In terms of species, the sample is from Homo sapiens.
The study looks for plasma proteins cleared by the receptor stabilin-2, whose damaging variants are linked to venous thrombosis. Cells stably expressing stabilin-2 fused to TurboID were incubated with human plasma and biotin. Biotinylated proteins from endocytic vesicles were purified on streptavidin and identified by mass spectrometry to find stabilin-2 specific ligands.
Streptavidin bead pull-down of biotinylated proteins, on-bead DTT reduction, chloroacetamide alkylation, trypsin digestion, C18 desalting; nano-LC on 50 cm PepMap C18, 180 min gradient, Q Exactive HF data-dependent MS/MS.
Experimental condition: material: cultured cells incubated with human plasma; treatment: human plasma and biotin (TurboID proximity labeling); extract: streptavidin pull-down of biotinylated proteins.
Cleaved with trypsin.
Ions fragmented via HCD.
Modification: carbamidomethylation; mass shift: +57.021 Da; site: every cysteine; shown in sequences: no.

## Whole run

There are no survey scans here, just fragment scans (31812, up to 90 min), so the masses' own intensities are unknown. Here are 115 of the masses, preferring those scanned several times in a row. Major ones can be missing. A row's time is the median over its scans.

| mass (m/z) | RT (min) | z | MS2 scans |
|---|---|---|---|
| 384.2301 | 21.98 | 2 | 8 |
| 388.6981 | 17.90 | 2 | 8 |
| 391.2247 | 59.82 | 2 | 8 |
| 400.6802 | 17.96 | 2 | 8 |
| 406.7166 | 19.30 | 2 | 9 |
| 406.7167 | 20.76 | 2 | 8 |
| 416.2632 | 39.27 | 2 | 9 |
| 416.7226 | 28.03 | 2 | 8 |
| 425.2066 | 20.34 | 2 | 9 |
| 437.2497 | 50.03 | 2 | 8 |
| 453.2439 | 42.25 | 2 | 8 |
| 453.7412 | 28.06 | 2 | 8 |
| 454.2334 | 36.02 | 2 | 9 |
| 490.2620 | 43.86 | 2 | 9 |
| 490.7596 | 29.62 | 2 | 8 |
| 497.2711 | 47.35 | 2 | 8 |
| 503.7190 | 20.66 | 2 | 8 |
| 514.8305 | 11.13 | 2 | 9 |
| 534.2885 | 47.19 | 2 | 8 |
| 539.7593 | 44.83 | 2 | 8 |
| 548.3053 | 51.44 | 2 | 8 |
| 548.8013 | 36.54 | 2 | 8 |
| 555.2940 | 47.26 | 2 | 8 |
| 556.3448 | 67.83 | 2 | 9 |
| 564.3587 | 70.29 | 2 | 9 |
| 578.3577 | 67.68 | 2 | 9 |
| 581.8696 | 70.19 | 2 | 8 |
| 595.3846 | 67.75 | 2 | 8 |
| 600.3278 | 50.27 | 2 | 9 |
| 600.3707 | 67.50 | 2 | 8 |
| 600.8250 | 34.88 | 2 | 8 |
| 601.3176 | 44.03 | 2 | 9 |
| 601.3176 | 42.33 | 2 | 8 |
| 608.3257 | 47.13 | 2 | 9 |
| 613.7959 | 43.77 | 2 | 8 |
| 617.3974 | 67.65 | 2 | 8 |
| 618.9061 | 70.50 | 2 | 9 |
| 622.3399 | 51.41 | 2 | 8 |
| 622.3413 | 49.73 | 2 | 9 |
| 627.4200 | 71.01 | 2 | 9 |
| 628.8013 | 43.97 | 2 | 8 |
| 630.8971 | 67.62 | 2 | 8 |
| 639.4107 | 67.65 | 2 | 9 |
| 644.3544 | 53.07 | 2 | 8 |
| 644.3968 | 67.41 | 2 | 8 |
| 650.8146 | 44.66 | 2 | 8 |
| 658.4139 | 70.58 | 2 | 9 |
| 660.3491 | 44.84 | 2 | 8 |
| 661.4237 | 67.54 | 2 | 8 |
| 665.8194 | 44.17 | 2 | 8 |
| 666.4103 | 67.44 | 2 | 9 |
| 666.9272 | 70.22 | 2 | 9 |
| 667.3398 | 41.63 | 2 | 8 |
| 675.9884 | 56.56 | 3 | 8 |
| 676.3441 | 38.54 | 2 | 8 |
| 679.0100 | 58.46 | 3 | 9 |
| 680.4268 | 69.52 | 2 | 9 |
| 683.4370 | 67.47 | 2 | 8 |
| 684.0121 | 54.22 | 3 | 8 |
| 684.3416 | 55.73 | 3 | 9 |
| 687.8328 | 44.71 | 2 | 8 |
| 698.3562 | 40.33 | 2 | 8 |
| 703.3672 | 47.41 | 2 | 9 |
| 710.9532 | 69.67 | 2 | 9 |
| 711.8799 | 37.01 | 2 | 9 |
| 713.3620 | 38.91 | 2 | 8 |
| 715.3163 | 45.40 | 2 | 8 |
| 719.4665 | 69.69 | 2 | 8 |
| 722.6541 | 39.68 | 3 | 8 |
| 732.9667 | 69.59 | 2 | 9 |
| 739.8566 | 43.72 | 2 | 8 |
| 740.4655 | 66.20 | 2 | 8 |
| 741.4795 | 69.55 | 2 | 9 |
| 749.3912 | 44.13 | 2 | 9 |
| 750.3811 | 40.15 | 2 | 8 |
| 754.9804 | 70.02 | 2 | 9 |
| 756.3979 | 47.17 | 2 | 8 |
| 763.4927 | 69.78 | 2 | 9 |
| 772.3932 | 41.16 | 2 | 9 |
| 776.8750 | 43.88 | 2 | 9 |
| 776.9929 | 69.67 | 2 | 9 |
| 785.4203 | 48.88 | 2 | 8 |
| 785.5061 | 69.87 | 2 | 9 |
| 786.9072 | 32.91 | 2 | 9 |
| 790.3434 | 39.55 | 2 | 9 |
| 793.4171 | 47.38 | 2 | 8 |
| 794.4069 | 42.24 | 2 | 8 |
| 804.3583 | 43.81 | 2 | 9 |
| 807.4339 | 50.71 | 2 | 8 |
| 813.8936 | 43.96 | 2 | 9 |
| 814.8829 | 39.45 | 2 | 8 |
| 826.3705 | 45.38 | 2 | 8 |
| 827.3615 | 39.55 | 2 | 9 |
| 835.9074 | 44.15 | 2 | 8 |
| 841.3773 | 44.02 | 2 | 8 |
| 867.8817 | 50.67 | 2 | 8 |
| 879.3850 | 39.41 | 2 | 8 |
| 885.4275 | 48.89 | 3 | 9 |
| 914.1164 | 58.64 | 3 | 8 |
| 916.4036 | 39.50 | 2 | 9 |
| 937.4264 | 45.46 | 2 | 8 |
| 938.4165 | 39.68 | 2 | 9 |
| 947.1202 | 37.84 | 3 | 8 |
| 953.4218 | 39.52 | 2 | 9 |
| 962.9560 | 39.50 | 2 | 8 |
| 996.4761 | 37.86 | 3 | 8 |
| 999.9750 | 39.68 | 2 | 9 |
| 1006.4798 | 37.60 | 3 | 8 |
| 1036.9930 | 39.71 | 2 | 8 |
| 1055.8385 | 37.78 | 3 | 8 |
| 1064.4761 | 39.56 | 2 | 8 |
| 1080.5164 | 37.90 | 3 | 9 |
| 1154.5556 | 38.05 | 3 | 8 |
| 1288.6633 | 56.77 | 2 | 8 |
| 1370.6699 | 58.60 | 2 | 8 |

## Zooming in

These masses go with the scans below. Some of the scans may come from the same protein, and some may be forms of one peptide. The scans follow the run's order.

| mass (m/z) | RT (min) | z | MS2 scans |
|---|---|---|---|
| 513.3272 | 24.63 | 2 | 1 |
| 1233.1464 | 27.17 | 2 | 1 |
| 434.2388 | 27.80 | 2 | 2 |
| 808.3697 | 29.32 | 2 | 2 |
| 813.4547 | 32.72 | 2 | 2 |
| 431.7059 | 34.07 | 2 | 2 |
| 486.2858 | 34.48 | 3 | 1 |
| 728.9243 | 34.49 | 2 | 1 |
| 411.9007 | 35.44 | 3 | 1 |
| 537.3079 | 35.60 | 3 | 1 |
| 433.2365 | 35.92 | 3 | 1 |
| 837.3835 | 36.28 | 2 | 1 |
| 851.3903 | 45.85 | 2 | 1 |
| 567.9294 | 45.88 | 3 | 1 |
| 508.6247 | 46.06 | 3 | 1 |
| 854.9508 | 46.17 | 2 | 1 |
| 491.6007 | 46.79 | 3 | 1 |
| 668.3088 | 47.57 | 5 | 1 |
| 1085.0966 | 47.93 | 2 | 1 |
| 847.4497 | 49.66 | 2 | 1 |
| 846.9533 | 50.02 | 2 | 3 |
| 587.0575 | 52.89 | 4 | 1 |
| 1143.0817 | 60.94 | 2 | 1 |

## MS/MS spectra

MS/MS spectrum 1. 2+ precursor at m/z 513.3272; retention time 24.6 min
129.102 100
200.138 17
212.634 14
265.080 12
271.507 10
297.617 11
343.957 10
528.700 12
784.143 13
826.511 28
Candidates, best first:
1. KASLLPLQR 60%
2. other 40%
Interpreted peaks:
129.102 100 ?
200.138 17 b2
212.634 14 ?
265.080 12 ?
271.507 10 ?
297.617 11 ?
343.957 10 ?
528.700 12 ?
784.143 13 ?
826.511 28 y7

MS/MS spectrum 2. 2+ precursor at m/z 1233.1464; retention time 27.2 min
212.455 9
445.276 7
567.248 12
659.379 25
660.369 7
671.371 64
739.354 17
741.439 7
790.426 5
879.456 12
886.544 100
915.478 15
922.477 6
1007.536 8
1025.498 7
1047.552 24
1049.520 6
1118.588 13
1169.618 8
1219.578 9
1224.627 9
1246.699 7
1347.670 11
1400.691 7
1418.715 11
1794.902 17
Candidates, best first:
1. KQQQQQQQGHKAPAAHPEGQLK 90%
Interpreted peaks:
212.455 9 ?
445.276 7 y4
567.248 12 ?
659.379 25 ?
660.369 7 ?
671.371 64 y6
739.354 17 ?
741.439 7 ?
790.426 5 y7-H2O
879.456 12 y8
886.544 100 ?
915.478 15 ?
922.477 6 ?
1007.536 8 ?
1025.498 7 b8
1047.552 24 y10
1049.520 6 ?
1118.588 13 y11
1169.618 8 ?
1219.578 9 b10
1224.627 9 precursor-NH3^2+
1246.699 7 y12
1347.670 11 b11
1400.691 7 b12-H2O
1418.715 11 b12
1794.902 17 b16

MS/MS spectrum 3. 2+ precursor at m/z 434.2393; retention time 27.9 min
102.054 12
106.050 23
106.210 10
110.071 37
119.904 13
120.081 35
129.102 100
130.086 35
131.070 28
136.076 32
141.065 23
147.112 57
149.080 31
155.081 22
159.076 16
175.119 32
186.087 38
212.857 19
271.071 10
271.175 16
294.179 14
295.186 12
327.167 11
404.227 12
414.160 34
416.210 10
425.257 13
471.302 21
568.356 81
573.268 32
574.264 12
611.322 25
Candidates, best first: no confident match

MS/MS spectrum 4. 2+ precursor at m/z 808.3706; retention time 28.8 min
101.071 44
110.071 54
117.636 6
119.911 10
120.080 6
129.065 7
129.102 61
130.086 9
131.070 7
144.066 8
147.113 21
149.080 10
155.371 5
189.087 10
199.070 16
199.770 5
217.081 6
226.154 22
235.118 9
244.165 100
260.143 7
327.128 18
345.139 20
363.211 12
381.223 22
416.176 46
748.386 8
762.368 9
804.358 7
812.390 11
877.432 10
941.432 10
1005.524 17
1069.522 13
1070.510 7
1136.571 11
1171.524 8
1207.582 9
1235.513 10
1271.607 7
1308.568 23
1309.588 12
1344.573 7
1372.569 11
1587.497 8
Candidates, best first:
1. DTQAMKEM[Oxidation]HFHPK 99%
Interpreted peaks:
101.071 44 imm(Q)
110.071 54 imm(H)
117.636 6 ?
119.911 10 ?
120.080 6 imm(F)
129.065 7 ?
129.102 61 y1-H2O
130.086 9 y1-NH3
131.070 7 ?
144.066 8 ?
147.113 21 y1
149.080 10 ?
155.371 5 ?
189.087 10 a2
199.070 16 b2-H2O
199.770 5 ?
217.081 6 b2
226.154 22 y2-H2O
235.118 9 int HP
244.165 100 y2
260.143 7 int MK
327.128 18 b3-H2O
345.139 20 b3
363.211 12 y3-H2O
381.223 22 y3
416.176 46 b4
748.386 8 y6-CH4SO
762.368 9 ?
804.358 7 b7
812.390 11 y6
877.432 10 y7-CH4SO
941.432 10 y7
1005.524 17 y8-CH4SO
1069.522 13 y8
1070.510 7 ?
1136.571 11 y9-CH4SO
1171.524 8 b10-CH4SO
1207.582 9 ?
1235.513 10 b10
1271.607 7 y10
1308.568 23 b11-CH4SO
1309.588 12 ?
1344.573 7 a11
1372.569 11 b11
1587.497 8 ?

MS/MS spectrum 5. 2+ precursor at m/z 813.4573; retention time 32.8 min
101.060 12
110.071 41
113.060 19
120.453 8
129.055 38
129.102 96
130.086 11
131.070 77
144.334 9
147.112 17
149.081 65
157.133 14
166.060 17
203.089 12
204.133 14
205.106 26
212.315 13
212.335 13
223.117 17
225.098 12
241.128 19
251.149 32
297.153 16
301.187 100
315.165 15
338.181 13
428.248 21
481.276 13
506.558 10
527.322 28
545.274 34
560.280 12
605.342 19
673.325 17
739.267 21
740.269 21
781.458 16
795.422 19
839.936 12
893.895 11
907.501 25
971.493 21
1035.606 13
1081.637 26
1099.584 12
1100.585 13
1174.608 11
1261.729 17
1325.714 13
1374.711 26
Candidates, best first:
1. ALKDVKGQIGAPM[Oxidation]PGK 99%
Interpreted peaks:
101.060 12 ?
110.071 41 ?
113.060 19 ?
120.453 8 ?
129.055 38 ?
129.102 96 y1-H2O
130.086 11 y1-NH3
131.070 77 ?
144.334 9 ?
147.112 17 y1
149.081 65 ?
157.133 14 a2
166.060 17 ?
203.089 12 ?
204.133 14 y2
205.106 26 ?
212.315 13 ?
212.335 13 ?
223.117 17 ?
225.098 12 ?
241.128 19 ?
251.149 32 ?
297.153 16 ?
301.187 100 y3
315.165 15 ?
338.181 13 ?
428.248 21 b4
481.276 13 y5-CH4SO
506.558 10 ?
527.322 28 b5
545.274 34 y5
560.280 12 ?
605.342 19 ?
673.325 17 y7
739.267 21 ?
740.269 21 ?
781.458 16 precursor-CH4SO^2+
795.422 19 ?
839.936 12 ?
893.895 11 ?
907.501 25 y10-CH4SO
971.493 21 y10
1035.606 13 ?
1081.637 26 b11
1099.584 12 y11
1100.585 13 y11 isotope
1174.608 11 ?
1261.729 17 ?
1325.714 13 b13
1374.711 26 ?

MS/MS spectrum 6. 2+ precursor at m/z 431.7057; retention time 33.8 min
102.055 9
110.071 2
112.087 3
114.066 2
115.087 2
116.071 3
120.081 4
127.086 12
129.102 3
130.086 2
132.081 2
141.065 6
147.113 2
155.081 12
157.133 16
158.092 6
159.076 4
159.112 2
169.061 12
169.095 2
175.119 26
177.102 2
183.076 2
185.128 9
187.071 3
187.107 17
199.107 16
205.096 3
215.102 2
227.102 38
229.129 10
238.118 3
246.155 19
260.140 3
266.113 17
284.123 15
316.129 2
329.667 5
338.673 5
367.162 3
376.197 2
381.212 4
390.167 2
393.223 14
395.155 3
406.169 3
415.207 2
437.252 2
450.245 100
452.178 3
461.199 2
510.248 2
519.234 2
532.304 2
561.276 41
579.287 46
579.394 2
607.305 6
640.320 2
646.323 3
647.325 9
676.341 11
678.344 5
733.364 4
Candidates, best first:
1. EGPEGFAR 99%
Interpreted peaks:
102.055 9 a1
110.071 2 ?
112.087 3 imm(R-NH3)
114.066 2 ?
115.087 2 ?
116.071 3 ?
120.081 4 imm(F)
127.086 12 int GP-CO
129.102 3 ?
130.086 2 ?
132.081 2 ?
141.065 6 ?
147.113 2 ?
155.081 12 int GP
157.133 16 ?
158.092 6 y1-NH3
159.076 4 a2
159.112 2 ?
169.061 12 b2-H2O
169.095 2 ?
175.119 26 y1
177.102 2 int GF-CO
183.076 2 ?
185.128 9 ?
187.071 3 b2
187.107 17 ?
199.107 16 int PE-CO
205.096 3 int GF
215.102 2 ?
227.102 38 int PE
229.129 10 y2-NH3
238.118 3 ?
246.155 19 y2
260.140 3 ?
266.113 17 b3-H2O
284.123 15 b3
316.129 2 ?
329.667 5 y6-H2O^2+
338.673 5 y6^2+
367.162 3 ?
376.197 2 y3-NH3
381.212 4 ?
390.167 2 ?
393.223 14 y3
395.155 3 b4-H2O
406.169 3 ?
415.207 2 ?
437.252 2 ?
450.245 100 y4
452.178 3 b5-H2O
461.199 2 ?
510.248 2 ?
519.234 2 ?
532.304 2 ?
561.276 41 y5-H2O
579.287 46 y5
579.394 2 ?
607.305 6 ?
640.320 2 ?
646.323 3 ?
647.325 9 ?
676.341 11 y6
678.344 5 ?
733.364 4 y7

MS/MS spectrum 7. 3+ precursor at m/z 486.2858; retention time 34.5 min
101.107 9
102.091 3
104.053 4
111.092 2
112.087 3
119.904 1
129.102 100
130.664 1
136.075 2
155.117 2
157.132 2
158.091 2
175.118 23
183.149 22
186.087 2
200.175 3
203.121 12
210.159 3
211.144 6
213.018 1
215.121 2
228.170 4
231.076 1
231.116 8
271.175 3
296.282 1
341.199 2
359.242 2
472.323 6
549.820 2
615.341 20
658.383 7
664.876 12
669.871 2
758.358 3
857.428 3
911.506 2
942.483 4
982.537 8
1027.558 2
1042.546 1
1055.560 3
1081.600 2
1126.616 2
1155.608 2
Candidates, best first:
1. KVMVANRGEIAIR 99%
Interpreted peaks:
101.107 9 a1
102.091 3 ?
104.053 4 imm(M)
111.092 2 ?
112.087 3 imm(R-NH3)
119.904 1 ?
129.102 100 ?
130.664 1 ?
136.075 2 ?
155.117 2 ?
157.132 2 ?
158.091 2 y1-NH3
175.118 23 y1
183.149 22 ?
186.087 2 ?
200.175 3 a2
203.121 12 ?
210.159 3 b2-H2O
211.144 6 b2-NH3
213.018 1 ?
215.121 2 ?
228.170 4 b2
231.076 1 ?
231.116 8 ?
271.175 3 y2-NH3
296.282 1 ?
341.199 2 b3-H2O
359.242 2 y3
472.323 6 y4
549.820 2 y10^2+
615.341 20 y11^2+
658.383 7 y6
664.876 12 y12^2+
669.871 2 ?
758.358 3 ?
857.428 3 ?
911.506 2 y8-NH3
942.483 4 ?
982.537 8 y9-NH3
1027.558 2 ?
1042.546 1 ?
1055.560 3 ?
1081.600 2 ?
1126.616 2 ?
1155.608 2 ?

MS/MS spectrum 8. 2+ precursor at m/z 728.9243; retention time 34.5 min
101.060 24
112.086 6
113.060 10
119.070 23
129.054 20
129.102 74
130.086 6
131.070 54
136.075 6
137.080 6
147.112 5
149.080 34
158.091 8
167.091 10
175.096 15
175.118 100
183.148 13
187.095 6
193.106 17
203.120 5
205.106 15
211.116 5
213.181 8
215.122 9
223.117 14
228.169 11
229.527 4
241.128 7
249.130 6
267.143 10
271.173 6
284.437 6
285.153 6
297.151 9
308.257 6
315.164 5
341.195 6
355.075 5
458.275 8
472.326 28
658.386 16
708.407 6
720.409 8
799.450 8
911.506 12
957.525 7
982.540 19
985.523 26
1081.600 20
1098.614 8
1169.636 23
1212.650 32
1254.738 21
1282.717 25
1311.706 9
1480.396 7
Same neutral mass as scan 7, at another charge and at about the same time. Recurring here: scan 7's b2, y1, y4 and y6.
Candidates, best first:
1. KVMVANRGEIAIR 99%
Interpreted peaks:
101.060 24 ?
112.086 6 imm(R-NH3)
113.060 10 ?
119.070 23 ?
129.054 20 ?
129.102 74 ?
130.086 6 ?
131.070 54 ?
136.075 6 ?
137.080 6 ?
147.112 5 ?
149.080 34 ?
158.091 8 y1-NH3
167.091 10 ?
175.096 15 ?
175.118 100 y1
183.148 13 ?
187.095 6 ?
193.106 17 ?
203.120 5 ?
205.106 15 ?
211.116 5 ?
213.181 8 ?
215.122 9 ?
223.117 14 ?
228.169 11 b2
229.527 4 ?
241.128 7 ?
249.130 6 ?
267.143 10 ?
271.173 6 y2-NH3
284.437 6 ?
285.153 6 int VAN
297.151 9 ?
308.257 6 ?
315.164 5 ?
341.195 6 b3-H2O
355.075 5 ?
458.275 8 b4
472.326 28 y4
658.386 16 y6
708.407 6 ?
720.409 8 precursor-NH3^2+
799.450 8 b7
911.506 12 y8-NH3
957.525 7 a9
982.540 19 y9-NH3
985.523 26 b9
1081.600 20 b10-NH3
1098.614 8 b10
1169.636 23 b11
1212.650 32 y11-NH3
1254.738 21 ?
1282.717 25 b12
1311.706 9 y12-NH3
1480.396 7 ?

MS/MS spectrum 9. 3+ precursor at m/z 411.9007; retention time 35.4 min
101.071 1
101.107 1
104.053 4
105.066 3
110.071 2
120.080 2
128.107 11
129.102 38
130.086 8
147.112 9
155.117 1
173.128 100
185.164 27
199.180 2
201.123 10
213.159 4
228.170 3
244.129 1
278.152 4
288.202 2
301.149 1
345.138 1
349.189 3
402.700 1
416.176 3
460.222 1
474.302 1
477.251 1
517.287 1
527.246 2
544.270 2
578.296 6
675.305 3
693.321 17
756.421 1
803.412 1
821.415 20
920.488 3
Candidates, best first:
1. SILVKDTQAMK 99%
Interpreted peaks:
101.071 1 imm(Q)
101.107 1 imm(K)
104.053 4 imm(M)
105.066 3 ?
110.071 2 ?
120.080 2 ?
128.107 11 ?
129.102 38 y1-H2O
130.086 8 y1-NH3
147.112 9 y1
155.117 1 ?
173.128 100 a2
185.164 27 int LV-CO
199.180 2 ?
201.123 10 b2
213.159 4 int LV
228.170 3 int VK
244.129 1 int KD
278.152 4 y2
288.202 2 ?
301.149 1 int TQA
345.138 1 int DTQ
349.189 3 y3
402.700 1 y7-NH3^2+
416.176 3 int DTQA
460.222 1 y4-NH3
474.302 1 ?
477.251 1 y4
517.287 1 y9^2+
527.246 2 ?
544.270 2 ?
578.296 6 y5
675.305 3 y6-H2O
693.321 17 y6
756.421 1 ?
803.412 1 y7-H2O
821.415 20 y7
920.488 3 y8

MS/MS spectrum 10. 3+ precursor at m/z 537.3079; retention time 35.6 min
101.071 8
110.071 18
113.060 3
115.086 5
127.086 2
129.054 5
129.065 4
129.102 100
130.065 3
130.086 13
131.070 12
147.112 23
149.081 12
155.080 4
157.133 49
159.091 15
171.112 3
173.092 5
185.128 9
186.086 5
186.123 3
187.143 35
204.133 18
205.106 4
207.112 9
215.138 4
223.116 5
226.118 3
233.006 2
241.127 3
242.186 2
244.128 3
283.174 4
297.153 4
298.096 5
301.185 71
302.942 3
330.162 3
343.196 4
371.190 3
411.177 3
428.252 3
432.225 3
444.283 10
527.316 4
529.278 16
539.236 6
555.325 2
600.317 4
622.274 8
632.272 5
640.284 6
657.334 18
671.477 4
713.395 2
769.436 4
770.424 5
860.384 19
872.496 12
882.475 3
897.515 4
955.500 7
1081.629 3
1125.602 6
Relative to scan 5, this peptide measures about 16.00 Da lighter. Recurring here: that scan's b4, b5, b11, y1, y2 and y3. Shifted by that mass: that scan's y5 to 529.278, y7 to 657.334, y10 to 955.500.
Candidates, best first:
1. ALKDVKGQIGAPMPGK 99%
Interpreted peaks:
101.071 8 imm(Q)
110.071 18 ?
113.060 3 ?
115.086 5 ?
127.086 2 ?
129.054 5 ?
129.065 4 ?
129.102 100 y1-H2O
130.065 3 ?
130.086 13 y1-NH3
131.070 12 ?
147.112 23 y1
149.081 12 ?
155.080 4 ?
157.133 49 a2
159.091 15 ?
171.112 3 ?
173.092 5 ?
185.128 9 b2
186.086 5 ?
186.123 3 y2-H2O
187.143 35 ?
204.133 18 y2
205.106 4 ?
207.112 9 ?
215.138 4 ?
223.116 5 ?
226.118 3 int GAP
233.006 2 ?
241.127 3 ?
242.186 2 ?
244.128 3 ?
283.174 4 y3-H2O
297.153 4 ?
298.096 5 ?
301.185 71 y3
302.942 3 ?
330.162 3 ?
343.196 4 int KDV
371.190 3 ?
411.177 3 ?
428.252 3 b4
432.225 3 y4
444.283 10 ?
527.316 4 b5
529.278 16 y5
539.236 6 ?
555.325 2 ?
600.317 4 y6
622.274 8 ?
632.272 5 ?
640.284 6 ?
657.334 18 y7
671.477 4 ?
713.395 2 y14^2+
769.436 4 ?
770.424 5 y8
860.384 19 ?
872.496 12 ?
882.475 3 ?
897.515 4 ?
955.500 7 y10
1081.629 3 b11
1125.602 6 ?

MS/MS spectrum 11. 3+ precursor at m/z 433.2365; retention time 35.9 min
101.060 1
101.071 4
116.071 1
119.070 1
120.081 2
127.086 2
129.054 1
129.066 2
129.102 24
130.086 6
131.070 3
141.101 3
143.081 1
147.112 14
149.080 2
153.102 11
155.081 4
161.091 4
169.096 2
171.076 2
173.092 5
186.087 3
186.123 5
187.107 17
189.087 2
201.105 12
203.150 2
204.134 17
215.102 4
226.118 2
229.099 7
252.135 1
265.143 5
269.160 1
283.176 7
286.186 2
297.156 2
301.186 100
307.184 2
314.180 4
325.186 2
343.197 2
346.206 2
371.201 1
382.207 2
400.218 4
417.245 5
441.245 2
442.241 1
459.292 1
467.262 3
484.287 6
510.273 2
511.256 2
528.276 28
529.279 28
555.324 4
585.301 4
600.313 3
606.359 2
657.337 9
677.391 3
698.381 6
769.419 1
Relative to scan 10, this peptide measures about 312.21 Da lighter. The peaks in common include scan 10's y1, y2, y3, y5, y6 and y7. Shifted by that mass: that scan's b5 to 215.102 (b2 here), b11 to 769.419 (b8 here).
Candidates, best first:
1. DVKGQIGAPMPGK 99%
Interpreted peaks:
101.060 1 ?
101.071 4 imm(Q)
116.071 1 ?
119.070 1 ?
120.081 2 ?
127.086 2 int PG-CO
129.054 1 ?
129.066 2 int GA
129.102 24 y1-H2O
130.086 6 y1-NH3
131.070 3 ?
141.101 3 int AP-CO
143.081 1 ?
147.112 14 y1
149.080 2 ?
153.102 11 ?
155.081 4 int PG
161.091 4 ?
169.096 2 int AP
171.076 2 ?
173.092 5 ?
186.087 3 int GQ
186.123 5 y2-H2O
187.107 17 a2
189.087 2 ?
201.105 12 int PM-CO
203.150 2 ?
204.134 17 y2
215.102 4 b2
226.118 2 int GAP
229.099 7 int PM
252.135 1 ?
265.143 5 y5^2+
269.160 1 ?
283.176 7 y3-H2O
286.186 2 ?
297.156 2 ?
301.186 100 y3
307.184 2 ?
314.180 4 int KGQ
325.186 2 b3-H2O
343.197 2 b3
346.206 2 ?
371.201 1 ?
382.207 2 b4-H2O
400.218 4 b4
417.245 5 ?
441.245 2 ?
442.241 1 ?
459.292 1 ?
467.262 3 ?
484.287 6 ?
510.273 2 ?
511.256 2 ?
528.276 28 b5
529.279 28 y5
555.324 4 ?
585.301 4 ?
600.313 3 y6
606.359 2 ?
657.337 9 y7
677.391 3 ?
698.381 6 b7
769.419 1 b8

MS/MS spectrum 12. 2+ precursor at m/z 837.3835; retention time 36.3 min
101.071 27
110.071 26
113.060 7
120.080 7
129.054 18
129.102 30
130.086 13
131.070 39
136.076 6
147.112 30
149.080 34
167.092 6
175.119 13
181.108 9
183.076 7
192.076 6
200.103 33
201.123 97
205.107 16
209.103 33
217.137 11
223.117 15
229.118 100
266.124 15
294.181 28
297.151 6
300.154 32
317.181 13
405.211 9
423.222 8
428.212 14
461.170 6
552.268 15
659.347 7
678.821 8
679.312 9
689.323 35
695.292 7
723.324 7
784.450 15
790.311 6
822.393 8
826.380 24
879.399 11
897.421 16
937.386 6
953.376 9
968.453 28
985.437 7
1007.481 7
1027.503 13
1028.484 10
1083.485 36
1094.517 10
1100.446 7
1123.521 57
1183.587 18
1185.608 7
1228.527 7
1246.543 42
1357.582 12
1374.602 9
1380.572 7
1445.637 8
Candidates, best first:
1. DLAQYDAAHHEEFK 99%
Interpreted peaks:
101.071 27 imm(Q)
110.071 26 imm(H)
113.060 7 ?
120.080 7 imm(F)
129.054 18 ?
129.102 30 y1-H2O
130.086 13 y1-NH3
131.070 39 ?
136.076 6 imm(Y)
147.112 30 y1
149.080 34 ?
167.092 6 ?
175.119 13 ?
181.108 9 int AH-CO
183.076 7 ?
192.076 6 ?
200.103 33 int AQ
201.123 97 a2
205.107 16 ?
209.103 33 int AH
217.137 11 ?
223.117 15 ?
229.118 100 b2
266.124 15 ?
294.181 28 y2
297.151 6 ?
300.154 32 b3
317.181 13 ?
405.211 9 y3-H2O
423.222 8 y3
428.212 14 b4
461.170 6 ?
552.268 15 y4
659.347 7 ?
678.821 8 ?
679.312 9 ?
689.323 35 y5
695.292 7 ?
723.324 7 y12^2+
784.450 15 ?
790.311 6 ?
822.393 8 ?
826.380 24 y6
879.399 11 ?
897.421 16 y7
937.386 6 ?
953.376 9 ?
968.453 28 y8
985.437 7 b9
1007.481 7 ?
1027.503 13 ?
1028.484 10 ?
1083.485 36 y9
1094.517 10 ?
1100.446 7 ?
1123.521 57 ?
1183.587 18 ?
1185.608 7 ?
1228.527 7 y10-H2O
1246.543 42 y10
1357.582 12 y11-NH3
1374.602 9 y11
1380.572 7 b12
1445.637 8 y12

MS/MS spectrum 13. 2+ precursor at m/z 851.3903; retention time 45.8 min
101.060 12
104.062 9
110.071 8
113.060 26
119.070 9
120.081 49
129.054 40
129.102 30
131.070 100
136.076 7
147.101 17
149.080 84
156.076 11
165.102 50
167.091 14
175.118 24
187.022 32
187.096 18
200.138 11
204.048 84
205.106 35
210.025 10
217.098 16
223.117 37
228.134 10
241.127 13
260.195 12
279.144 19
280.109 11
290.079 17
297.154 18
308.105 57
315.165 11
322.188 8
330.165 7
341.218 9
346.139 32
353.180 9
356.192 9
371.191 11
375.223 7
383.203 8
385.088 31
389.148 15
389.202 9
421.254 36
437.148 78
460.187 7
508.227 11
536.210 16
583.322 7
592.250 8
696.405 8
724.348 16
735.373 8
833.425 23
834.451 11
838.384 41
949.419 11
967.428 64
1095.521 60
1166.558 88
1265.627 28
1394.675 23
Candidates, best first:
1. FCEVAKENGMDVFR 99%
Interpreted peaks:
101.060 12 ?
104.062 9 ?
110.071 8 ?
113.060 26 ?
119.070 9 ?
120.081 49 imm(F)
129.054 40 ?
129.102 30 ?
131.070 100 ?
136.076 7 ?
147.101 17 ?
149.080 84 ?
156.076 11 ?
165.102 50 ?
167.091 14 ?
175.118 24 y1
187.022 32 ?
187.096 18 ?
200.138 11 ?
204.048 84 ?
205.106 35 ?
210.025 10 ?
217.098 16 ?
223.117 37 ?
228.134 10 ?
241.127 13 ?
260.195 12 ?
279.144 19 ?
280.109 11 a2
290.079 17 ?
297.154 18 ?
308.105 57 b2
315.165 11 ?
322.188 8 y2
330.165 7 ?
341.218 9 ?
346.139 32 int MDV
353.180 9 ?
356.192 9 ?
371.191 11 ?
375.223 7 ?
383.203 8 ?
385.088 31 ?
389.148 15 int CEV
389.202 9 ?
421.254 36 y3
437.148 78 b3
460.187 7 int CEVA
508.227 11 ?
536.210 16 b4
583.322 7 ?
592.250 8 ?
696.405 8 ?
724.348 16 y6
735.373 8 ?
833.425 23 ?
834.451 11 ?
838.384 41 y7
949.419 11 y8-H2O
967.428 64 y8
1095.521 60 y9
1166.558 88 y10
1265.627 28 y11
1394.675 23 y12

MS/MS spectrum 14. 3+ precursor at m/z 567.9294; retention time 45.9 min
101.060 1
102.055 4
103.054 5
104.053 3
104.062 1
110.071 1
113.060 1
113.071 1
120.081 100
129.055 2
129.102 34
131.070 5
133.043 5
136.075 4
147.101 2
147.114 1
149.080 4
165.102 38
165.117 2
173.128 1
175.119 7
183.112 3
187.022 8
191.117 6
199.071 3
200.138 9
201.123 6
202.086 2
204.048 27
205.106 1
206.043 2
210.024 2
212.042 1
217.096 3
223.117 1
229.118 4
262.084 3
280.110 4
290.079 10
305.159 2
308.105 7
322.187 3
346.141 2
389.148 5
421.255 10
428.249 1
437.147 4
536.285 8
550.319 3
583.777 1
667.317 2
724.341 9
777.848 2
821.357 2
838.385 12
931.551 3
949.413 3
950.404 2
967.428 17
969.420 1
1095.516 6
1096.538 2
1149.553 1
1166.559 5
The same neutral mass as scan 13, at another charge and at about the same time. Shared peaks include that scan's y1, y2, y3, y6, y7, y8, y9 and y10.
Candidates, best first:
1. FCEVAKENGMDVFR 99%
Interpreted peaks:
101.060 1 ?
102.055 4 imm(E)
103.054 5 ?
104.053 3 imm(M)
104.062 1 ?
110.071 1 ?
113.060 1 ?
113.071 1 ?
120.081 100 imm(F)
129.055 2 ?
129.102 34 ?
131.070 5 ?
133.043 5 imm(C(cam))
136.075 4 ?
147.101 2 ?
147.114 1 ?
149.080 4 ?
165.102 38 ?
165.117 2 ?
173.128 1 ?
175.119 7 y1
183.112 3 ?
187.022 8 ?
191.117 6 ?
199.071 3 ?
200.138 9 int AK
201.123 6 int EV-CO
202.086 2 ?
204.048 27 ?
205.106 1 ?
206.043 2 ?
210.024 2 ?
212.042 1 ?
217.096 3 ?
223.117 1 ?
229.118 4 int EV
262.084 3 int CE-CO
280.110 4 a2
290.079 10 int CE
305.159 2 y2-NH3
308.105 7 b2
322.187 3 y2
346.141 2 int MDV
389.148 5 int CEV
421.255 10 y3
428.249 1 int EVAK
437.147 4 b3
536.285 8 y4
550.319 3 ?
583.777 1 y10^2+
667.317 2 y5
724.341 9 y6
777.848 2 y13^2+
821.357 2 y7-NH3
838.385 12 y7
931.551 3 ?
949.413 3 y8-H2O
950.404 2 y8-NH3
967.428 17 y8
969.420 1 ?
1095.516 6 y9
1096.538 2 ?
1149.553 1 ?
1166.559 5 y10

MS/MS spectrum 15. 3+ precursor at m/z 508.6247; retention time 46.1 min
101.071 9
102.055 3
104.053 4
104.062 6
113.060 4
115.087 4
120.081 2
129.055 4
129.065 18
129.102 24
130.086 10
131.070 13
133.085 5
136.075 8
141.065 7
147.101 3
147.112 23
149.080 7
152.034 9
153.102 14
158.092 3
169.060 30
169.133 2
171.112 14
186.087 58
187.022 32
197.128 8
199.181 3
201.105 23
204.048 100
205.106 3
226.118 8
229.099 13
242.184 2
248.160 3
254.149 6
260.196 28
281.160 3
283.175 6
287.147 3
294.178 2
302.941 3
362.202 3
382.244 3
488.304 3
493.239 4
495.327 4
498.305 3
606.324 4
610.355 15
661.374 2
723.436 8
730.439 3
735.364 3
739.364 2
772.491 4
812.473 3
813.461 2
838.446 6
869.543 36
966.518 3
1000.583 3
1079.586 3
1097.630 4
Candidates, best first:
1. GQIGAPMPGKVIDIK 99%
Interpreted peaks:
101.071 9 imm(Q)
102.055 3 ?
104.053 4 imm(M)
104.062 6 ?
113.060 4 ?
115.087 4 ?
120.081 2 ?
129.055 4 ?
129.065 18 ?
129.102 24 y1-H2O
130.086 10 y1-NH3
131.070 13 ?
133.085 5 ?
136.075 8 ?
141.065 7 ?
147.101 3 ?
147.112 23 y1
149.080 7 ?
152.034 9 ?
153.102 14 ?
158.092 3 a2
169.060 30 b2-NH3
169.133 2 ?
171.112 14 ?
186.087 58 b2
187.022 32 ?
197.128 8 ?
199.181 3 ?
201.105 23 ?
204.048 100 ?
205.106 3 ?
226.118 8 int GAP
229.099 13 ?
242.184 2 y2-H2O
248.160 3 ?
254.149 6 ?
260.196 28 y2
281.160 3 b3-H2O
283.175 6 int PGK
287.147 3 ?
294.178 2 ?
302.941 3 ?
362.202 3 ?
382.244 3 int PGKV
488.304 3 y4
493.239 4 ?
495.327 4 int PGKVI
498.305 3 ?
606.324 4 ?
610.355 15 int PGKVID
661.374 2 y13-NH3^2+
723.436 8 ?
730.439 3 ?
735.364 3 ?
739.364 2 ?
772.491 4 y7
812.473 3 ?
813.461 2 ?
838.446 6 ?
869.543 36 y8
966.518 3 ?
1000.583 3 y9
1079.586 3 ?
1097.630 4 y10

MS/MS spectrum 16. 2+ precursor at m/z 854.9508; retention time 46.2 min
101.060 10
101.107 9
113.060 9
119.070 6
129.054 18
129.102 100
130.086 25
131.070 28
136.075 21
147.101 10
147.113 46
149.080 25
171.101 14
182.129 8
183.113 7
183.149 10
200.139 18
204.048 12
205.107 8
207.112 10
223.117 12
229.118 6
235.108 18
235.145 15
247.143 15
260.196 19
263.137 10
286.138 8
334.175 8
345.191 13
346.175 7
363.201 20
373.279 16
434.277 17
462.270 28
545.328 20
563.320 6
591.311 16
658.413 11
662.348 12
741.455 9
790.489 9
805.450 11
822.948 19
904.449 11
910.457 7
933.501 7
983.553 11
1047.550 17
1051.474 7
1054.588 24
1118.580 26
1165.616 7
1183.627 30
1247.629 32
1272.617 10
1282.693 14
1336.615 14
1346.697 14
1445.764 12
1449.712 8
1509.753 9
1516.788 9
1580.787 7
Candidates, best first:
1. KAYVEANQM[Oxidation]LGDLIK 99%
Interpreted peaks:
101.060 10 ?
101.107 9 a1
113.060 9 ?
119.070 6 ?
129.054 18 ?
129.102 100 y1-H2O
130.086 25 y1-NH3
131.070 28 ?
136.075 21 imm(Y)
147.101 10 ?
147.113 46 y1
149.080 25 ?
171.101 14 ?
182.129 8 b2-H2O
183.113 7 b2-NH3
183.149 10 ?
200.139 18 b2
204.048 12 ?
205.107 8 ?
207.112 10 int AY-CO
223.117 12 ?
229.118 6 int VE
235.108 18 int AY
235.145 15 int YV-CO
247.143 15 ?
260.196 19 y2
263.137 10 int YV
286.138 8 int LGD
334.175 8 int AYV
345.191 13 b3-H2O
346.175 7 b3-NH3
363.201 20 b3
373.279 16 y3
434.277 17 a4
462.270 28 b4
545.328 20 y5
563.320 6 a5
591.311 16 b5
658.413 11 y6
662.348 12 b6
741.455 9 ?
790.489 9 ?
805.450 11 y7
822.948 19 precursor-CH4SO^2+
904.449 11 b8
910.457 7 ?
933.501 7 y8
983.553 11 y9-CH4SO
1047.550 17 y9
1051.474 7 b9
1054.588 24 y10-CH4SO
1118.580 26 y10
1165.616 7 ?
1183.627 30 y11-CH4SO
1247.629 32 y11
1272.617 10 b12-CH4SO
1282.693 14 y12-CH4SO
1336.615 14 b12
1346.697 14 y12
1445.764 12 y13-CH4SO
1449.712 8 b13
1509.753 9 y13
1516.788 9 y14-CH4SO
1580.787 7 y14

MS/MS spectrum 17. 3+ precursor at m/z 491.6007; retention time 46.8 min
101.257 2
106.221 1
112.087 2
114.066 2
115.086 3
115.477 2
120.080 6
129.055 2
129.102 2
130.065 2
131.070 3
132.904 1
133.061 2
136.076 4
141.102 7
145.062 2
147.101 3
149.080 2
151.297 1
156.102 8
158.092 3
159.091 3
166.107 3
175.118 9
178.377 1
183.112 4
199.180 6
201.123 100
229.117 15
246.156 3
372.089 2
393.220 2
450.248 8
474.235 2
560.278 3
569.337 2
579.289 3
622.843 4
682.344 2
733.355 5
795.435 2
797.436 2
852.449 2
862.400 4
Against scan 6, this peptide measures about 610.38 Da heavier. Recurring here: that scan's y1, y2, y3, y4, y5 and y7. Moved by the same mass: that scan's b2 to 797.436 (b7 here).
Candidates, best first:
1. DILLREGPEGFAR 99%
Interpreted peaks:
101.257 2 ?
106.221 1 ?
112.087 2 imm(R-NH3)
114.066 2 ?
115.086 3 ?
115.477 2 ?
120.080 6 imm(F)
129.055 2 ?
129.102 2 ?
130.065 2 ?
131.070 3 ?
132.904 1 ?
133.061 2 ?
136.076 4 ?
141.102 7 ?
145.062 2 ?
147.101 3 ?
149.080 2 ?
151.297 1 ?
156.102 8 ?
158.092 3 y1-NH3
159.091 3 ?
166.107 3 ?
175.118 9 y1
178.377 1 ?
183.112 4 ?
199.180 6 ?
201.123 100 a2
229.117 15 b2
246.156 3 y2
372.089 2 ?
393.220 2 y3
450.248 8 y4
474.235 2 ?
560.278 3 ?
569.337 2 ?
579.289 3 y5
622.843 4 y11^2+
682.344 2 ?
733.355 5 y7
795.435 2 ?
797.436 2 b7
852.449 2 ?
862.400 4 y8

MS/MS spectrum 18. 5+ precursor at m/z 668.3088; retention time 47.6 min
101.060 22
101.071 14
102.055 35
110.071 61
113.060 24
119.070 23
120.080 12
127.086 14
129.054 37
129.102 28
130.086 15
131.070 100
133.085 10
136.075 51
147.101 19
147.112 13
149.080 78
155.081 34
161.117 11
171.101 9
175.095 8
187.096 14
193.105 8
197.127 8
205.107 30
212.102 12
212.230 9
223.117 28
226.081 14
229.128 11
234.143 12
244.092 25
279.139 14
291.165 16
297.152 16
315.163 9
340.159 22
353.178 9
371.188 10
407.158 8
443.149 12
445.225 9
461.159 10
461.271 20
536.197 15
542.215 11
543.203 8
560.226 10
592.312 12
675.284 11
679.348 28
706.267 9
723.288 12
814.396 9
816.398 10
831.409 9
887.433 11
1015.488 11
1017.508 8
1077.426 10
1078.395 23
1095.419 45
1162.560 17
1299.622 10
Candidates, best first:
1. SGNSDVYENEIPGGQYTNLHFQAHSMGLGSK 99%
Interpreted peaks:
101.060 22 ?
101.071 14 imm(Q)
102.055 35 imm(E)
110.071 61 imm(H)
113.060 24 ?
119.070 23 ?
120.080 12 imm(F)
127.086 14 ?
129.054 37 ?
129.102 28 y1-H2O
130.086 15 y1-NH3
131.070 100 ?
133.085 10 ?
136.075 51 imm(Y)
147.101 19 ?
147.112 13 y1
149.080 78 ?
155.081 34 ?
161.117 11 ?
171.101 9 ?
175.095 8 ?
187.096 14 ?
193.105 8 ?
197.127 8 ?
205.107 30 ?
212.102 12 int PGG
212.230 9 ?
223.117 28 ?
226.081 14 ?
229.128 11 ?
234.143 12 y2
244.092 25 ?
279.139 14 ?
291.165 16 y3
297.152 16 ?
315.163 9 int GLGS
340.159 22 int PGGQ
353.178 9 ?
371.188 10 ?
407.158 8 ?
443.149 12 b5-H2O
445.225 9 ?
461.159 10 b5
461.271 20 y5
536.197 15 int YENE
542.215 11 b6-H2O
543.203 8 b6-NH3
560.226 10 b6
592.312 12 y6
675.284 11 ?
679.348 28 y7
706.267 9 b7-NH3
723.288 12 b7
814.396 9 y15^2+
816.398 10 y8
831.409 9 ?
887.433 11 y9
1015.488 11 y10
1017.508 8 ?
1077.426 10 ?
1078.395 23 b10-NH3
1095.419 45 b10
1162.560 17 y11
1299.622 10 y12

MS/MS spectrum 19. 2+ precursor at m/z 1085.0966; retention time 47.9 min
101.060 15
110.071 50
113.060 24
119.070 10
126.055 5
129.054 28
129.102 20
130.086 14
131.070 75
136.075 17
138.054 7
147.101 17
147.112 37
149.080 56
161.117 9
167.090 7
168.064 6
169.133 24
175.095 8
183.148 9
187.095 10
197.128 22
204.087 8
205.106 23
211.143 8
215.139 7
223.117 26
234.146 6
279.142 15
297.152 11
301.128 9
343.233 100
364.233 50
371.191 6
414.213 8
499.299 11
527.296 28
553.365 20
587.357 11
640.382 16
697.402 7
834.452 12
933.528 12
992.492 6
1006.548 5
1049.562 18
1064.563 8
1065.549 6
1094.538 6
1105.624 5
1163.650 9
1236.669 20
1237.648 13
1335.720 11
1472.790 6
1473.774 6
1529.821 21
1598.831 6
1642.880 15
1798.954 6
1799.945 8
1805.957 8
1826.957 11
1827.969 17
Candidates, best first:
1. LLHYLGHVMVN[Ammonia-loss]GPTTPIPVK 70%
2. other 30%
Interpreted peaks:
101.060 15 ?
110.071 50 imm(H)
113.060 24 ?
119.070 10 ?
126.055 5 ?
129.054 28 ?
129.102 20 y1-H2O
130.086 14 y1-NH3
131.070 75 ?
136.075 17 imm(Y)
138.054 7 ?
147.101 17 ?
147.112 37 y1
149.080 56 ?
161.117 9 ?
167.090 7 ?
168.064 6 ?
169.133 24 int PV-CO
175.095 8 ?
183.148 9 int PI-CO
187.095 10 ?
197.128 22 int PV
204.087 8 ?
205.106 23 ?
211.143 8 int PI
215.139 7 ?
223.117 26 ?
234.146 6 ?
279.142 15 ?
297.152 11 ?
301.128 9 int HY
343.233 100 y3
364.233 50 b3
371.191 6 ?
414.213 8 int LHY
499.299 11 a4
527.296 28 b4
553.365 20 y5
587.357 11 ?
640.382 16 b5
697.402 7 b6
834.452 12 b7
933.528 12 b8
992.492 6 ?
1006.548 5 y10
1049.562 18 ?
1064.563 8 b9
1065.549 6 ?
1094.538 6 ?
1105.624 5 y11
1163.650 9 b10
1236.669 20 y12
1237.648 13 ?
1335.720 11 y13
1472.790 6 y14
1473.774 6 ?
1529.821 21 y15
1598.831 6 b15-H2O
1642.880 15 y16
1798.954 6 a17
1799.945 8 a17 isotope
1805.957 8 y17
1826.957 11 b17
1827.969 17 b17 isotope

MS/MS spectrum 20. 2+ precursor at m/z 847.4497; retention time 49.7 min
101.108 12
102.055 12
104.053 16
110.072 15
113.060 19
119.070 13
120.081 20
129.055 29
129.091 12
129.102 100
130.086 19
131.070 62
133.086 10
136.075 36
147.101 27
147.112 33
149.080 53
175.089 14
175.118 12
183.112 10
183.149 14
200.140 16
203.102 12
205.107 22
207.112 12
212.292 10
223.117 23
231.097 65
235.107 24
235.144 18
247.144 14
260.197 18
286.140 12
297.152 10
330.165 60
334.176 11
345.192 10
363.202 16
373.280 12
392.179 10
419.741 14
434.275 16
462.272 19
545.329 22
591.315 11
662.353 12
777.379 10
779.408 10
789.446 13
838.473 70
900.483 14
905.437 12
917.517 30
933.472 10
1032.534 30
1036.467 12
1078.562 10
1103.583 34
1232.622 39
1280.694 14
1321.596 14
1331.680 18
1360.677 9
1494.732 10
Compared with scan 16, the neutral mass is about 15.00 Da lighter. Recurring here: that scan's b3, b4, b5, b6, y1, y2, y3 and y5. Moved by the same mass: that scan's b9 to 1036.467, b12 to 1321.596, y9 to 1032.534, y10 to 1103.583, y11 to 1232.622.
Candidates, best first:
1. KAYVEAN[Deamidated]QMLGDLIK 99%
Interpreted peaks:
101.108 12 a1
102.055 12 imm(E)
104.053 16 imm(M)
110.072 15 ?
113.060 19 ?
119.070 13 ?
120.081 20 ?
129.055 29 ?
129.091 12 ?
129.102 100 y1-H2O
130.086 19 y1-NH3
131.070 62 ?
133.086 10 ?
136.075 36 imm(Y)
147.101 27 ?
147.112 33 y1
149.080 53 ?
175.089 14 ?
175.118 12 ?
183.112 10 b2-NH3
183.149 14 ?
200.140 16 b2
203.102 12 ?
205.107 22 ?
207.112 12 ?
212.292 10 ?
223.117 23 ?
231.097 65 ?
235.107 24 ?
235.144 18 ?
247.144 14 ?
260.197 18 y2
286.140 12 int LGD
297.152 10 ?
330.165 60 ?
334.176 11 int AYV
345.192 10 b3-H2O
363.202 16 b3
373.280 12 y3
392.179 10 int YVE
419.741 14 ?
434.275 16 a4
462.272 19 b4
545.329 22 y5
591.315 11 b5
662.353 12 b6
777.379 10 b7
779.408 10 ?
789.446 13 y7
838.473 70 ?
900.483 14 y8-NH3
905.437 12 b8
917.517 30 y8
933.472 10 ?
1032.534 30 y9
1036.467 12 b9
1078.562 10 ?
1103.583 34 y10
1232.622 39 y11
1280.694 14 ?
1321.596 14 b12
1331.680 18 y12
1360.677 9 ?
1494.732 10 y13

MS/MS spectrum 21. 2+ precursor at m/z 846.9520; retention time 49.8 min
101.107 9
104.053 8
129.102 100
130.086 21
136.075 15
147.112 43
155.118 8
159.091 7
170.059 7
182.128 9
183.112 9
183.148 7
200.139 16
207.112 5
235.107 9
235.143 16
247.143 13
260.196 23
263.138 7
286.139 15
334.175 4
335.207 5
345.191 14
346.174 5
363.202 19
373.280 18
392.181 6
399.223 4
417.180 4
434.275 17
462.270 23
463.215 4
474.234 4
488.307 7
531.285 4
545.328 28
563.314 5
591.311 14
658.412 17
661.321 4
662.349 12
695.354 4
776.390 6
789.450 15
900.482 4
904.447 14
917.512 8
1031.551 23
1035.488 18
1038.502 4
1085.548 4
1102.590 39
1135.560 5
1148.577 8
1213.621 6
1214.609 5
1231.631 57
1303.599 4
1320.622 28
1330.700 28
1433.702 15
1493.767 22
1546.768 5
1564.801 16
Relative to scan 20, this peptide measures about 1.00 Da lighter. Shared peaks include scan 20's b5, b6, y1, y2, y3, y5, y7 and y8. Moved by the same mass: scan 20's b7 to 776.390, b8 to 904.447, b9 to 1035.488, b12 to 1320.622, y9 to 1031.551.
Candidates, best first:
1. KAYVEANQMLGDLIK 99%
Interpreted peaks:
101.107 9 a1
104.053 8 imm(M)
129.102 100 y1-H2O
130.086 21 y1-NH3
136.075 15 imm(Y)
147.112 43 y1
155.118 8 ?
159.091 7 ?
170.059 7 ?
182.128 9 b2-H2O
183.112 9 b2-NH3
183.148 7 ?
200.139 16 b2
207.112 5 int AY-CO
235.107 9 int AY
235.143 16 int YV-CO
247.143 13 ?
260.196 23 y2
263.138 7 int YV
286.139 15 int LGD
334.175 4 int AYV
335.207 5 a3
345.191 14 b3-H2O
346.174 5 b3-NH3
363.202 19 b3
373.280 18 y3
392.181 6 int YVE
399.223 4 int LGDL
417.180 4 int MLGD
434.275 17 a4
462.270 23 b4
463.215 4 int AYVE
474.234 4 ?
488.307 7 y4
531.285 4 ?
545.328 28 y5
563.314 5 a5
591.311 14 b5
658.412 17 y6
661.321 4 ?
662.349 12 b6
695.354 4 ?
776.390 6 b7
789.450 15 y7
900.482 4 y8-NH3
904.447 14 b8
917.512 8 y8
1031.551 23 y9
1035.488 18 b9
1038.502 4 ?
1085.548 4 ?
1102.590 39 y10
1135.560 5 ?
1148.577 8 b10
1213.621 6 y11-H2O
1214.609 5 y11-NH3
1231.631 57 y11
1303.599 4 b12-NH3
1320.622 28 b12
1330.700 28 y12
1433.702 15 b13
1493.767 22 y13
1546.768 5 ?
1564.801 16 y14

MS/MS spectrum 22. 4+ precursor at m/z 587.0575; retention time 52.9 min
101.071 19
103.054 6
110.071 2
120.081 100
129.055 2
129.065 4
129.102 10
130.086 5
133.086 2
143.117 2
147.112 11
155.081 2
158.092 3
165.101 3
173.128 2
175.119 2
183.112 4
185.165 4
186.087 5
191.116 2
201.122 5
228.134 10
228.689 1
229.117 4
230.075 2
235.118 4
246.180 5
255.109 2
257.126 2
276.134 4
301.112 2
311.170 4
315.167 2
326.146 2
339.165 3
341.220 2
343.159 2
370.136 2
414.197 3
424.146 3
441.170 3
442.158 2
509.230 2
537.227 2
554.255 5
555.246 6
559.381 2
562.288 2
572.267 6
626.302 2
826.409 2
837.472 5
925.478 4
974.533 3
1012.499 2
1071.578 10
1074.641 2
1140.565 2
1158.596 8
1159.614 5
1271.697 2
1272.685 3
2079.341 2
Candidates, best first:
1. LDNASAFQGAVISPHYDSLLVK 99%
Interpreted peaks:
101.071 19 imm(Q)
103.054 6 ?
110.071 2 imm(H)
120.081 100 imm(F)
129.055 2 ?
129.065 4 int GA
129.102 10 y1-H2O
130.086 5 y1-NH3
133.086 2 ?
143.117 2 ?
147.112 11 y1
155.081 2 ?
158.092 3 int NA-CO
165.101 3 ?
173.128 2 ?
175.119 2 ?
183.112 4 ?
185.165 4 ?
186.087 5 int NA
191.116 2 ?
201.122 5 a2
228.134 10 int GAV
228.689 1 ?
229.117 4 b2
230.075 2 int DN
235.118 4 int PH
246.180 5 y2
255.109 2 ?
257.126 2 int QGA
276.134 4 int FQ
301.112 2 int DNA
311.170 4 ?
315.167 2 a3
326.146 2 ?
339.165 3 ?
341.220 2 int GAVI
343.159 2 b3
370.136 2 ?
414.197 3 b4
424.146 3 ?
441.170 3 ?
442.158 2 ?
509.230 2 ?
537.227 2 ?
554.255 5 b6-H2O
555.246 6 b6-NH3
559.381 2 y5
562.288 2 ?
572.267 6 b6
626.302 2 ?
826.409 2 ?
837.472 5 y7
925.478 4 ?
974.533 3 y8
1012.499 2 ?
1071.578 10 y9
1074.641 2 ?
1140.565 2 ?
1158.596 8 y10
1159.614 5 ?
1271.697 2 y11
1272.685 3 ?
2079.341 2 ?

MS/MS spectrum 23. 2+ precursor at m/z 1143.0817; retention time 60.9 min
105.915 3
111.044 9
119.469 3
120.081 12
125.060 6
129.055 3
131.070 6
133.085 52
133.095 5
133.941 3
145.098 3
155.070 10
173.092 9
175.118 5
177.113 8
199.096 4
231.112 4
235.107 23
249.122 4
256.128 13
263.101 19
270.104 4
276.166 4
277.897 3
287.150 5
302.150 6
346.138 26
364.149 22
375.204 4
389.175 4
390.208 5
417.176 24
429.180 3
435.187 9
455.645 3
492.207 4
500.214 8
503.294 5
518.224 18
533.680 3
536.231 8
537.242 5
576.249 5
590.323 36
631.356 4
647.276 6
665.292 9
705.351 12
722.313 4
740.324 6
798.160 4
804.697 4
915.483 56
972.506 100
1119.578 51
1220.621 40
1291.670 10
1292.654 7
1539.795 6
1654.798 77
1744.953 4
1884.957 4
Candidates, best first:
1. FAHFKDFTATFGPLDSLNTR 90%
Interpreted peaks:
105.915 3 ?
111.044 9 ?
119.469 3 ?
120.081 12 imm(F)
125.060 6 ?
129.055 3 ?
131.070 6 ?
133.085 52 ?
133.095 5 ?
133.941 3 ?
145.098 3 int TA-CO
155.070 10 ?
173.092 9 int TA
175.118 5 y1
177.113 8 ?
199.096 4 ?
231.112 4 int FT-H2O
235.107 23 int DF-CO
249.122 4 int FT
256.128 13 ?
263.101 19 int DF
270.104 4 ?
276.166 4 y2
277.897 3 ?
287.150 5 ?
302.150 6 int FGP
346.138 26 int DFT-H2O
364.149 22 int DFT
375.204 4 ?
389.175 4 ?
390.208 5 y3
417.176 24 ?
429.180 3 ?
435.187 9 int DFTA
455.645 3 ?
492.207 4 ?
500.214 8 ?
503.294 5 y4
518.224 18 ?
533.680 3 ?
536.231 8 ?
537.242 5 ?
576.249 5 ?
590.323 36 y5
631.356 4 ?
647.276 6 ?
665.292 9 ?
705.351 12 y6
722.313 4 ?
740.324 6 ?
798.160 4 ?
804.697 4 ?
915.483 56 y8
972.506 100 y9
1119.578 51 y10
1220.621 40 y11
1291.670 10 y12
1292.654 7 ?
1539.795 6 ?
1654.798 77 y15
1744.953 4 ?
1884.957 4 ?

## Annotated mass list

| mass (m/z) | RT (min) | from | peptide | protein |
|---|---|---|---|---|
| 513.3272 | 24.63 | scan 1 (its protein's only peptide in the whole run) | KASLLPLQR (uncertain) | ANKRD33B, if the peptide is right (rests on one peptide) |
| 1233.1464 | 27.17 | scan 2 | KQQQQQQQGHKAPAAHPEGQLK | NUCB1 |
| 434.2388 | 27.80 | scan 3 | unknown | - |
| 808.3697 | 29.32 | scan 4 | DTQAMKEM[Oxidation]HFHPK | PC |
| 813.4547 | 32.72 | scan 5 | ALKDVKGQIGAPM[Oxidation]PGK | PC |
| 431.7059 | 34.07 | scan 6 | EGPEGFAR | PC |
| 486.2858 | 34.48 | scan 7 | KVMVANRGEIAIR | PC |
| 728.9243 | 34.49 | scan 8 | KVMVANRGEIAIR | PC |
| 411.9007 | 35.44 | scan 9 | SILVKDTQAMK | PC |
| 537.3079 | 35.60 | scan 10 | ALKDVKGQIGAPMPGK | PC |
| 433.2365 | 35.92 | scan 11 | DVKGQIGAPMPGK | PC |
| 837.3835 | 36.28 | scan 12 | DLAQYDAAHHEEFK | NUCB1 |
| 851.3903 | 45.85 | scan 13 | FCEVAKENGMDVFR | PC |
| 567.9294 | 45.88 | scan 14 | FCEVAKENGMDVFR | PC |
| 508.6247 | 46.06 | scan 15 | GQIGAPMPGKVIDIK | PC |
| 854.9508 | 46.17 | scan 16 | KAYVEANQM[Oxidation]LGDLIK | PC |
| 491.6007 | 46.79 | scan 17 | DILLREGPEGFAR | PC |
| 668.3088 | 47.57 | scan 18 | SGNSDVYENEIPGGQYTNLHFQAHSMGLGSK | PC |
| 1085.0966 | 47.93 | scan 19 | LLHYLGHVMVN[Ammonia-loss]GPTTPIPVK (uncertain) | PC, if the peptide is right |
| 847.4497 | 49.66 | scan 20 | KAYVEAN[Deamidated]QMLGDLIK | PC |
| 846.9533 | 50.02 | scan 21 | KAYVEANQMLGDLIK | PC |
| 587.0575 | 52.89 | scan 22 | LDNASAFQGAVISPHYDSLLVK | PC |
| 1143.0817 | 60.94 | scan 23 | FAHFKDFTATFGPLDSLNTR | PC |

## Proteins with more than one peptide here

- Scans 2 and 12: 2 peptides of Nucleobindin-1 (NUCB1, Q02818). These scans cover residues 164-177 and 400-421 of its 461 residues.
- Scans 4, 5, 6, 7, 8, 9, 10, 11, 13, 14, 15, 16, 17, 18, 20, 21, 22 and 23: 13 peptides of Pyruvate carboxylase, mitochondrial (PC, P11498). These scans cover residues 39-51, 407-428, 543-555, 662-675, 856-886, 892-906, 1017-1036 and 1086-1124 of its 1178 residues. Scan 19 may belong here too.